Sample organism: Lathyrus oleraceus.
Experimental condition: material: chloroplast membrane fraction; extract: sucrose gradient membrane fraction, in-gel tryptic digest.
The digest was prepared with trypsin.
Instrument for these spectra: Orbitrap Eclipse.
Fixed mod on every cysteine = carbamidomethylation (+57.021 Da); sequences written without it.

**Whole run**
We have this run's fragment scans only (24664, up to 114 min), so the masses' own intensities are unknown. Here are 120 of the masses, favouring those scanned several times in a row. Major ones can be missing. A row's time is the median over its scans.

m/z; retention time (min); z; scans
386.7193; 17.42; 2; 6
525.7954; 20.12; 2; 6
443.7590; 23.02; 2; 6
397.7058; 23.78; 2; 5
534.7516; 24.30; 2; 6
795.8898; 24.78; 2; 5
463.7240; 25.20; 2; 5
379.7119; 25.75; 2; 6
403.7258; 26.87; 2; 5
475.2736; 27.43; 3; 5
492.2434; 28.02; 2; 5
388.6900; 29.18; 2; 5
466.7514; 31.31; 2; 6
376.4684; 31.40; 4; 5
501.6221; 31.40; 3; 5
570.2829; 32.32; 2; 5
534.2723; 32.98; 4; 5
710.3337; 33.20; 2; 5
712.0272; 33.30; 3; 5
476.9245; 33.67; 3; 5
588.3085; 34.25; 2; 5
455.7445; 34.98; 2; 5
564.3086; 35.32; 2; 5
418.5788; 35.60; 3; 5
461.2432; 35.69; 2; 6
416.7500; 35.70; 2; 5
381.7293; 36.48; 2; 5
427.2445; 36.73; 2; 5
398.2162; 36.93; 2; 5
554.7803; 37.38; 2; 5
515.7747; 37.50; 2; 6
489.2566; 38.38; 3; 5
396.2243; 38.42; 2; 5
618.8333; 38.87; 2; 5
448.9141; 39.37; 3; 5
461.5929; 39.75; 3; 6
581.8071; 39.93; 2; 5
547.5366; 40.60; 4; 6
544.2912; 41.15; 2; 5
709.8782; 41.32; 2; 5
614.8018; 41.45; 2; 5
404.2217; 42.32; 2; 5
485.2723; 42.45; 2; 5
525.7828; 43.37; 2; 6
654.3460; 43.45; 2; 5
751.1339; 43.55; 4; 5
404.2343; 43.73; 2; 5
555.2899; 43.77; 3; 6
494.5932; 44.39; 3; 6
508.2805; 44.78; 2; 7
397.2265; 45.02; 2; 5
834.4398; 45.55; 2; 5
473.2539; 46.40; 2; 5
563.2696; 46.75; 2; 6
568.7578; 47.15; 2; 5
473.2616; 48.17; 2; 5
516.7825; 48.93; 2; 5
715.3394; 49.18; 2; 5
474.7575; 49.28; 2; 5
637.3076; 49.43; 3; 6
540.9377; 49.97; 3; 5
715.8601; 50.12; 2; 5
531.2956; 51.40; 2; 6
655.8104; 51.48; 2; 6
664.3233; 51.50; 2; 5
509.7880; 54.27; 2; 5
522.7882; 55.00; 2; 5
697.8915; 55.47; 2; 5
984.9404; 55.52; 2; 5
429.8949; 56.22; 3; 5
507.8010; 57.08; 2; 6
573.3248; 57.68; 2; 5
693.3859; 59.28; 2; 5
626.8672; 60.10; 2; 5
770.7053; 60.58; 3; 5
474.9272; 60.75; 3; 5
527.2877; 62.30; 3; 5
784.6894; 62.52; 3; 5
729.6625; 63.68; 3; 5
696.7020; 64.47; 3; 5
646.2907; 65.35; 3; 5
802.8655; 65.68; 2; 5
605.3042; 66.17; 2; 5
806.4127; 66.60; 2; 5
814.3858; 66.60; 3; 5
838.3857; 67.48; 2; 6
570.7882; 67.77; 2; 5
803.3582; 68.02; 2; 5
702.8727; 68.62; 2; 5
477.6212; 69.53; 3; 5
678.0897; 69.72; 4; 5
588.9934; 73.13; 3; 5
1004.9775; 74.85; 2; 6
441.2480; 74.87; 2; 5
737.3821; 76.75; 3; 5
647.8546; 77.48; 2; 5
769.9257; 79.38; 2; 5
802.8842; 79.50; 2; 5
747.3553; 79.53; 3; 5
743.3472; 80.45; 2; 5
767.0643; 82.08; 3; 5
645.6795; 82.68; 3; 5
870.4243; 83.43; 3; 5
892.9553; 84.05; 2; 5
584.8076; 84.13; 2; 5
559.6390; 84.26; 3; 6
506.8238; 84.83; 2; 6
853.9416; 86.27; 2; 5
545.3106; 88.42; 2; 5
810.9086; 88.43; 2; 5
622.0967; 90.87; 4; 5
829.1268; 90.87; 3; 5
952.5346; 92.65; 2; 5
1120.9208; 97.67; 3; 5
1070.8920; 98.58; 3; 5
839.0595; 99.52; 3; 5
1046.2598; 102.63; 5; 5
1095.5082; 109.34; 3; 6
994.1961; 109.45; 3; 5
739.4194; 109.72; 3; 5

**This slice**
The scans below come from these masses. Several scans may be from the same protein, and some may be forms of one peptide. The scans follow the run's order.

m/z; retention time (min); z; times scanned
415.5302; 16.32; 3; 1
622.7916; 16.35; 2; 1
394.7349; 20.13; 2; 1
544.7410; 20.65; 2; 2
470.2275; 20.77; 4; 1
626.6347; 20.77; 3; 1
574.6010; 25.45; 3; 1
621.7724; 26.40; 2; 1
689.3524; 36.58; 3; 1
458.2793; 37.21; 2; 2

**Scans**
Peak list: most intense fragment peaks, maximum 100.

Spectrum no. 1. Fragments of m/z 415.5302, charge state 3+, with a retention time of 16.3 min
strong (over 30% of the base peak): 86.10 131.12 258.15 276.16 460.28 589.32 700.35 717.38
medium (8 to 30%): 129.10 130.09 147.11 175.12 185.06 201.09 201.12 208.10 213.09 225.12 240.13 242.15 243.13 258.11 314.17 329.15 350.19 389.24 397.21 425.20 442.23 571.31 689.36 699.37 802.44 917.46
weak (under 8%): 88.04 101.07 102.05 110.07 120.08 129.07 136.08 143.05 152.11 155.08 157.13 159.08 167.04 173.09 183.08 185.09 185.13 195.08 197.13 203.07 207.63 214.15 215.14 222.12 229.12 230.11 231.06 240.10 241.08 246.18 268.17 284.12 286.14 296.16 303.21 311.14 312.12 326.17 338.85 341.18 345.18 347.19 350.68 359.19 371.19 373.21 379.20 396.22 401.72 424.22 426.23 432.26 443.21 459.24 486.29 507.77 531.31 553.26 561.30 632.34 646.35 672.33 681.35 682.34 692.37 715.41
Best match: DDPDLGAEEKR, 99%
Peak annotations: 175.12 y1 | 303.21 y2 | 432.26 y3 | 561.30 y4 | 632.34 y5 | 689.36 y6 | 345.18 y6^2 | 802.44 y7 | 401.72 y7^2 | 917.46 y8 | 459.24 y8^2 | 507.77 y9^2 | 338.85 y9^3 | 231.06 b2 | 207.63 y3-H2O^2 | 672.33 y6-NH3 | 88.04 a1 | 203.07 a2 | 86.10 immonium L/I | 102.05 immonium E
Likely also present: LQEIAEK (2+), giving 147.11 y1 | 242.15 b2 | 276.16 y2 | 347.19 y3 | 371.19 b3 | 460.28 y4 | 589.32 y5 | 717.38 y6

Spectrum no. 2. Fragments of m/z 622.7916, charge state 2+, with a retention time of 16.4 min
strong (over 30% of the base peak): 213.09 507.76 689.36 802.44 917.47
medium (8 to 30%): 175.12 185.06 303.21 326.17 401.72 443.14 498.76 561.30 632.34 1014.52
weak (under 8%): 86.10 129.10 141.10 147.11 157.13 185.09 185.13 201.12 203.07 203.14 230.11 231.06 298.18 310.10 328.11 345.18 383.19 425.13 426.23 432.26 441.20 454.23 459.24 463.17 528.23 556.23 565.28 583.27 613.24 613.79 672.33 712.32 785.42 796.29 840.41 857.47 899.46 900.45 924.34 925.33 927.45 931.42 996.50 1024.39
The same neutral mass as scan 1, in a different charge state and at about the same time. Shared peaks include that scan's y5, y6, y6^2, y7, y7^2, y8, y8^2 and y9^2.
Best match: DDPDLGAEEKR, 99%
Peak annotations: 175.12 y1 | 303.21 y2 | 432.26 y3 | 561.30 y4 | 632.34 y5 | 689.36 y6 | 345.18 y6^2 | 802.44 y7 | 401.72 y7^2 | 917.47 y8 | 459.24 y8^2 | 1014.52 y9 | 507.76 y9^2 | 565.28 y10^2 | 231.06 b2 | 328.11 b3 | 443.14 b4 | 556.23 b5 | 613.24 b6 | 672.33 y6-NH3 | 785.42 y7-NH3 | 899.46 y8-H2O | 900.45 y8-NH3 | 498.76 y9-H2O^2 | 310.10 b3-H2O | 425.13 b4-H2O | 203.07 a2 | 528.23 a5 | 613.79 p-H2O^2 | 185.09 internal DP-CO | 213.09 internal DP | 326.17 internal PDL | 383.19 internal PDLG | 441.20 internal DPDL | 454.23 internal PDLGA | 583.27 internal PDLGAE | 86.10 immonium L/I

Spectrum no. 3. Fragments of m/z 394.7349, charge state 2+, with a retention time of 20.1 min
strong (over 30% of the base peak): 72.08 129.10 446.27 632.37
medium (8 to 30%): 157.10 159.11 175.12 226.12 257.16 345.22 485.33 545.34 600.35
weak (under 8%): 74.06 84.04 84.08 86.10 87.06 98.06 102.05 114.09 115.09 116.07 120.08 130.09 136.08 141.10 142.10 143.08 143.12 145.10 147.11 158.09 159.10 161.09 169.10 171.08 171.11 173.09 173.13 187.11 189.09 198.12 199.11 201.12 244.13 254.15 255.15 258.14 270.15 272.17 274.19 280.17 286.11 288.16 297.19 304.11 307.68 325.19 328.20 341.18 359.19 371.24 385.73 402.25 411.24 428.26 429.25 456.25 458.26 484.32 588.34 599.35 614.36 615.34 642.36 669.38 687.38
Best match: GVSVTAVR, 99%
Peak annotations: 175.12 y1 | 274.19 y2 | 345.22 y3 | 446.27 y4 | 545.34 y5 | 632.37 y6 | 157.10 b2 | 244.13 b3 | 158.09 y1-NH3 | 257.16 y2-NH3 | 328.20 y3-NH3 | 428.26 y4-H2O | 429.25 y4-NH3 | 307.68 y6-H2O^2 | 226.12 b3-H2O | 325.19 b4-H2O | 129.10 a2 | 385.73 p-H2O^2 | 143.12 internal AV-CO | 145.10 internal TA-CO | 159.11 internal VS-CO | 169.10 internal VS-H2O | 171.11 internal AV | 173.09 internal TA | 173.13 internal VT-CO | 187.11 internal VS | 201.12 internal VT | 270.15 internal SVT-H2O | 288.16 internal SVT | 359.19 internal SVTA | 72.08 immonium V | 74.06 immonium T
Likely also present: TSDLVPR (2+), giving 189.09 b2 | 272.17 y2 | 304.11 b3 | 371.24 y3 | 484.32 y4 | 599.35 y5

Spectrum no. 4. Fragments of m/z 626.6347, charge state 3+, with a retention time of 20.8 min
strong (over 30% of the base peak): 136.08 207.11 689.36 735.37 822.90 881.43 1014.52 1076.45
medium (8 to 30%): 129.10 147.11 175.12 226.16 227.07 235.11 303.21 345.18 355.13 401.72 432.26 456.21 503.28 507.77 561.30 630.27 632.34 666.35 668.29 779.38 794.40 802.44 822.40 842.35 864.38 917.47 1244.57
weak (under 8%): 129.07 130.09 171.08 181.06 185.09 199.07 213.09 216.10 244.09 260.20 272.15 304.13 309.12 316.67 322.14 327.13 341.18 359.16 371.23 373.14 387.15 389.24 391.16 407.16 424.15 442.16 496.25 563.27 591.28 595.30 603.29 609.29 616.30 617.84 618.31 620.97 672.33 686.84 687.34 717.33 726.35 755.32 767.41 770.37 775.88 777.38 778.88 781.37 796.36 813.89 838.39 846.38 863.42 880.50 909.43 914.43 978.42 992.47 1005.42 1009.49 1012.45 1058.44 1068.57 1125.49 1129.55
Against scan 1, the neutral mass is about 633.31 Da heavier. Shared peaks include that scan's y4, y5, y6, y6^2, y7, y7^2, y8 and y9^2. Moved by the same mass: that scan's b2 to 864.38 (b8 here).
Best match: AYSSPKDDPDLGAEEKR, 99%
Peak annotations: 175.12 y1 | 303.21 y2 | 432.26 y3 | 561.30 y4 | 632.34 y5 | 316.67 y5^2 | 689.36 y6 | 345.18 y6^2 | 802.44 y7 | 401.72 y7^2 | 917.47 y8 | 1014.52 y9 | 507.77 y9^2 | 1129.55 y10 | 1244.57 y11 | 686.84 y12^2 | 735.37 y13^2 | 778.88 y14^2 | 822.40 y15^2 | 235.11 b2 | 322.14 b3 | 864.38 b8 | 1076.45 b10 | 272.15 y4-H2O^2 | 672.33 y6-NH3 | 726.35 y13-H2O^2 | 770.37 y14-NH3^2 | 813.89 y15-NH3^2 | 304.13 b3-H2O | 391.16 b4-H2O | 1058.44 b10-H2O | 207.11 a2 | 129.07 internal GA | 185.09 internal SP | 213.09 internal DP | 226.16 internal PK | 341.18 internal PKD | 359.16 internal KDD | 387.15 internal GAEE | 456.21 internal PKDD | 668.29 internal PKDDPD | 136.08 immonium Y | 687.34 y12^2+i | 779.38 y14^2+i | 822.90 y15^2+i

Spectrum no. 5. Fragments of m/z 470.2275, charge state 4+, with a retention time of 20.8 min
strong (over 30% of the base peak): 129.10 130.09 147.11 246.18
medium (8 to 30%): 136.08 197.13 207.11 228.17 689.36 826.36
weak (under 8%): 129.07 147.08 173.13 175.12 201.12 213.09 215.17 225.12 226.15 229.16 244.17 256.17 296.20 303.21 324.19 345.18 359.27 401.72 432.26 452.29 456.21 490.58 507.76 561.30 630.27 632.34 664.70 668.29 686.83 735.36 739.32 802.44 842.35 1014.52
Same neutral mass as scan 4, in a different charge state and at about the same time. The peaks in common include that scan's y6, y6^2, y7, y7^2, y9, y9^2, y12^2 and y13^2.
Best match: AYSSPKDDPDLGAEEKR, 99%
Peak annotations: 175.12 y1 | 303.21 y2 | 432.26 y3 | 561.30 y4 | 632.34 y5 | 689.36 y6 | 345.18 y6^2 | 802.44 y7 | 401.72 y7^2 | 1014.52 y9 | 507.76 y9^2 | 686.83 y12^2 | 735.36 y13^2 | 490.58 y13^3 | 207.11 a2 | 136.08 immonium Y

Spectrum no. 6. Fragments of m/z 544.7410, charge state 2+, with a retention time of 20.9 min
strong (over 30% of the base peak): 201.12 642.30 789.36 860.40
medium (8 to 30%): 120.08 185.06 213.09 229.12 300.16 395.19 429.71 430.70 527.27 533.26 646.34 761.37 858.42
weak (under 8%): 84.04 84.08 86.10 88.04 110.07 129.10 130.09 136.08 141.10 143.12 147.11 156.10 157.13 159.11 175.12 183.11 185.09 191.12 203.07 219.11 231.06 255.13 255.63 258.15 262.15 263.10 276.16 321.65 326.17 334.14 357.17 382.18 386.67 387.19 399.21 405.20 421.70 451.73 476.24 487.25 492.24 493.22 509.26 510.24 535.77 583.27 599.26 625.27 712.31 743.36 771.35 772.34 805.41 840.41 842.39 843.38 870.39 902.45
Compared with scan 2, the neutral mass is about 156.10 Da lighter. The peaks in common include that scan's b2. Moved by the same mass: that scan's y2 to 147.11 (y1 here), y3 to 276.16 (y2 here), y4 to 405.20 (y3 here), y5 to 476.24 (y4 here), y6 to 533.26 (y5 here).
Best match: DDPDLGAEEK, 99%
Peak annotations: 147.11 y1 | 276.16 y2 | 405.20 y3 | 476.24 y4 | 533.26 y5 | 646.34 y6 | 761.37 y7 | 858.42 y8 | 429.71 y8^2 | 231.06 b2 | 129.10 y1-H2O | 130.09 y1-NH3 | 258.15 y2-H2O | 387.19 y3-H2O | 743.36 y7-H2O | 840.41 y8-H2O | 88.04 a1 | 203.07 a2 | 84.04 immonium E-H2O | 84.08 immonium K-NH3 | 86.10 immonium L/I
Likely also present: DIAFDQHSR (2+), giving 175.12 y1 | 229.12 b2 | 262.15 y2 | 300.16 b3 | 399.21 y3 | 527.27 y4 | 642.30 y5 | 789.36 y6 | 860.40 y7

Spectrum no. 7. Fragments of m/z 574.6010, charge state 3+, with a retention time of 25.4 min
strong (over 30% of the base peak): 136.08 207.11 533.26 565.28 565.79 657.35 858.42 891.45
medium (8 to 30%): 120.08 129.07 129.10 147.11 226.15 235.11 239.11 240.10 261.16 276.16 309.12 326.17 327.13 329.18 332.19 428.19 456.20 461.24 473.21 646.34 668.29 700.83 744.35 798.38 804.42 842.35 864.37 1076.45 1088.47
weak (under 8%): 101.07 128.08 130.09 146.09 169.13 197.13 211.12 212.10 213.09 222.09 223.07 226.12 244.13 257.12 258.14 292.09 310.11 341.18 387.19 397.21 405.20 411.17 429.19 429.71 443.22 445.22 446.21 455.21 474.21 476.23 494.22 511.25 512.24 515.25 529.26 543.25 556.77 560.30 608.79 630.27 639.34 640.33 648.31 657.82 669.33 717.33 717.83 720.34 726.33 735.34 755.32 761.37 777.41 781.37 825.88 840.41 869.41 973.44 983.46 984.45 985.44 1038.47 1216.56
Relative to scan 5, this peptide measures about 156.10 Da lighter. Shifted by that mass: scan 5's y2 to 147.11 (y1 here), y3 to 276.16 (y2 here), y4 to 405.20 (y3 here), y5 to 476.23 (y4 here), y6 to 533.26 (y5 here).
Best match: AYSSPKDDPDLGAEEK, 99%
Peak annotations: 147.11 y1 | 276.16 y2 | 405.20 y3 | 476.23 y4 | 533.26 y5 | 646.34 y6 | 761.37 y7 | 858.42 y8 | 429.71 y8^2 | 973.44 y9 | 1088.47 y10 | 1216.56 y11 | 608.79 y11^2 | 700.83 y13^2 | 744.35 y14^2 | 825.88 y15^2 | 235.11 b2 | 864.37 b8 | 1076.45 b10 | 129.10 y1-H2O | 130.09 y1-NH3 | 258.14 y2-H2O | 387.19 y3-H2O | 515.25 y5-H2O | 840.41 y8-H2O | 648.31 y12-H2O^2 | 735.34 y14-H2O^2 | 207.11 a2 | 326.17 internal PDL | 341.18 internal PKD | 668.29 internal PKDDPD | 136.08 immonium Y
Likely also present: QQSFPVEANK (2+), giving 257.12 b2 | 261.16 y2 | 332.19 y3 | 461.24 y4 | 560.30 y5 | 804.42 y7 | 891.45 y8

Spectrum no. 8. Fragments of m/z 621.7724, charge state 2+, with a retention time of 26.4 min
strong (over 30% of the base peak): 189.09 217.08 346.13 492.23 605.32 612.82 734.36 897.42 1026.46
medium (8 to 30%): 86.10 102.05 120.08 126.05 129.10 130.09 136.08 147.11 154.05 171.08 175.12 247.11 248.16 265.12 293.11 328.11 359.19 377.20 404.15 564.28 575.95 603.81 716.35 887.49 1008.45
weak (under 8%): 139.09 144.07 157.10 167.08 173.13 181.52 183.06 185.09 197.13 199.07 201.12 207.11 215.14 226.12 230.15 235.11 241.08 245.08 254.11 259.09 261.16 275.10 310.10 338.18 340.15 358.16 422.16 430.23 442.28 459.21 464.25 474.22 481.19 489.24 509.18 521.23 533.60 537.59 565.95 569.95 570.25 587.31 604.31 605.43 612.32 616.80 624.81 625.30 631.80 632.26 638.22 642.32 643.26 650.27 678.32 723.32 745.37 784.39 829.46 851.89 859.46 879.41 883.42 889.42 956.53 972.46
Best match: SEEYEIDETK, 99%
Peak annotations: 147.11 y1 | 248.16 y2 | 377.20 y3 | 492.23 y4 | 605.32 y5 | 734.36 y6 | 897.42 y7 | 1026.46 y8 | 217.08 b2 | 346.13 b3 | 509.18 b4 | 129.10 y1-H2O | 130.09 y1-NH3 | 230.15 y2-H2O | 359.19 y3-H2O | 474.22 y4-H2O | 587.31 y5-H2O | 716.35 y6-H2O | 879.41 y7-H2O | 1008.45 y8-H2O | 199.07 b2-H2O | 328.11 b3-H2O | 189.09 a2 | 481.19 a4 | 241.08 internal EE-H2O | 245.08 internal DE | 259.09 internal EE | 265.12 internal EY-CO | 275.10 internal EY-H2O | 293.11 internal EY | 340.15 internal EID-H2O | 358.16 internal EID | 404.15 internal EEY-H2O | 422.16 internal EEY | 459.21 internal IDET | 521.23 internal YEID | 86.10 immonium L/I | 102.05 immonium E | 136.08 immonium Y

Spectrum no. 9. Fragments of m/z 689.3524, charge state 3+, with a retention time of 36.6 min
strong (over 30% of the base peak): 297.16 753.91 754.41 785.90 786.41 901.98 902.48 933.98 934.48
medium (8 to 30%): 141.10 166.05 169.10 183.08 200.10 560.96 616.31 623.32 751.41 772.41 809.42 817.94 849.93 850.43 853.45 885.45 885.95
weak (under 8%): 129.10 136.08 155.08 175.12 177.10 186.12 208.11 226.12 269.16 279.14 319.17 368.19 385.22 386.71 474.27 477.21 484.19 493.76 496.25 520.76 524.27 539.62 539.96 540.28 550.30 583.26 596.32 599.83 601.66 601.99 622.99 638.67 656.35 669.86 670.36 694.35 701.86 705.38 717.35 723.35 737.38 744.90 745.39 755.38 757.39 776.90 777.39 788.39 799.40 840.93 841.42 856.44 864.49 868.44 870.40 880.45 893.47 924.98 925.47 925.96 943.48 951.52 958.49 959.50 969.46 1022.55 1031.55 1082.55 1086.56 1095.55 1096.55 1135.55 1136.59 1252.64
Best match: AQPAQPAGM(ox)VLVDRPAEGSR, 99%
Peak annotations: 175.12 y1 | 319.17 y3 | 616.31 y6 | 772.41 y7 | 386.71 y7^2 | 493.76 y9^2 | 550.30 y10^2 | 599.83 y11^2 | 701.86 y13^2 | 737.38 y14^2 | 785.90 y15^2 | 849.93 y16^2 | 885.45 y17^2 | 933.98 y18^2 | 622.99 y18^3 | 200.10 b2 | 297.16 b3 | 368.19 b4 | 496.25 b5 | 755.38 y7-NH3 | 870.40 y8-NH3 | 1082.55 y10-NH3 | 669.86 y13-CH4SO^2 | 705.38 y14-CH4SO^2 | 753.91 y15-CH4SO^2 | 776.90 y15-H2O^2 | 777.39 y15-NH3^2 | 817.94 y16-CH4SO^2 | 840.93 y16-H2O^2 | 841.42 y16-NH3^2 | 853.45 y17-CH4SO^2 | 901.98 y18-CH4SO^2 | 924.98 y18-H2O^2 | 925.47 y18-NH3^2 | 183.08 b2-NH3 | 279.14 b3-H2O | 269.16 a3 | 226.12 internal PAG | 623.32 y18^3+i | 670.36 y13-CH4SO^2+i | 754.41 y15-CH4SO^2+i | 786.41 y15^2+i | 850.43 y16^2+i | 885.95 y17^2+i | 902.48 y18-CH4SO^2+i | 934.48 y18^2+i

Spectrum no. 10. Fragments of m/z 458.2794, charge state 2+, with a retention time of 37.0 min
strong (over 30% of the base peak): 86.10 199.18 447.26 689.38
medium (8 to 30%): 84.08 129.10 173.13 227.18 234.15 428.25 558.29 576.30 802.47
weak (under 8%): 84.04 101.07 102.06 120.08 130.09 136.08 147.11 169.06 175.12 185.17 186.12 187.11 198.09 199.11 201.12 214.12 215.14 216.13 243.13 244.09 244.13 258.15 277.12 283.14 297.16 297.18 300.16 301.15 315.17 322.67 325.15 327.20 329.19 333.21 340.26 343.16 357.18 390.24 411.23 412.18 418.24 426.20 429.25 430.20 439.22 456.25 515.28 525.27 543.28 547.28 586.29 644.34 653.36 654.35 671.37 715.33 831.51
Best match: LILEGGVSK, 99%
Peak annotations: 147.11 y1 | 234.15 y2 | 333.21 y3 | 390.24 y4 | 447.26 y5 | 576.30 y6 | 689.38 y7 | 802.47 y8 | 227.18 b2 | 340.26 b3 | 129.10 y1-H2O | 130.09 y1-NH3 | 216.13 y2-H2O | 187.11 y4-NH3^2 | 429.25 y5-H2O | 558.29 y6-H2O | 671.37 y7-H2O | 199.18 a2 | 214.12 internal GGV | 215.14 internal LE-CO | 243.13 internal LE | 244.09 internal EGG | 244.13 internal GVS | 300.16 internal LEG | 301.15 internal GGVS | 343.16 internal EGGV | 357.18 internal LEGG | 84.04 immonium E-H2O | 84.08 immonium K-NH3 | 86.10 immonium L/I | 102.06 immonium E

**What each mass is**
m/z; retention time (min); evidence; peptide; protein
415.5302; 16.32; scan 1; DDPDLGAEEKR; Ascorbate transporter (A0A9D4XX09)
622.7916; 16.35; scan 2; DDPDLGAEEKR; Ascorbate transporter (A0A9D4XX09)
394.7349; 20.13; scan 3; GVSVTAVR; Ascorbate transporter (A0A9D4XX09)
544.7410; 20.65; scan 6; DDPDLGAEEK; Ascorbate transporter (A0A9D4XX09)
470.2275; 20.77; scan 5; AYSSPKDDPDLGAEEKR; Ascorbate transporter (A0A9D4XX09)
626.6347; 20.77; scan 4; AYSSPKDDPDLGAEEKR; Ascorbate transporter (A0A9D4XX09)
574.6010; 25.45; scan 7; AYSSPKDDPDLGAEEK; Ascorbate transporter (A0A9D4XX09)
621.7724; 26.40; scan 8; SEEYEIDETK; Ascorbate transporter (A0A9D4XX09)
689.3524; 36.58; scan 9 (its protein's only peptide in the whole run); AQPAQPAGM(ox)VLVDRPAEGSR; Ras- protein rhn1 (A0A9D4YDI4) (rests on one peptide)
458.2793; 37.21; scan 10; LILEGGVSK; Ascorbate transporter (A0A9D4XX09)

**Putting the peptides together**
- Scans 1, 2, 3, 4, 5, 6, 7, 8 and 10: 7 peptides of Ascorbate transporter (KIW84_033599, A0A9D4XX09). These scans cover residues 98-107, 319-344 and 433-440 of its 557 residues.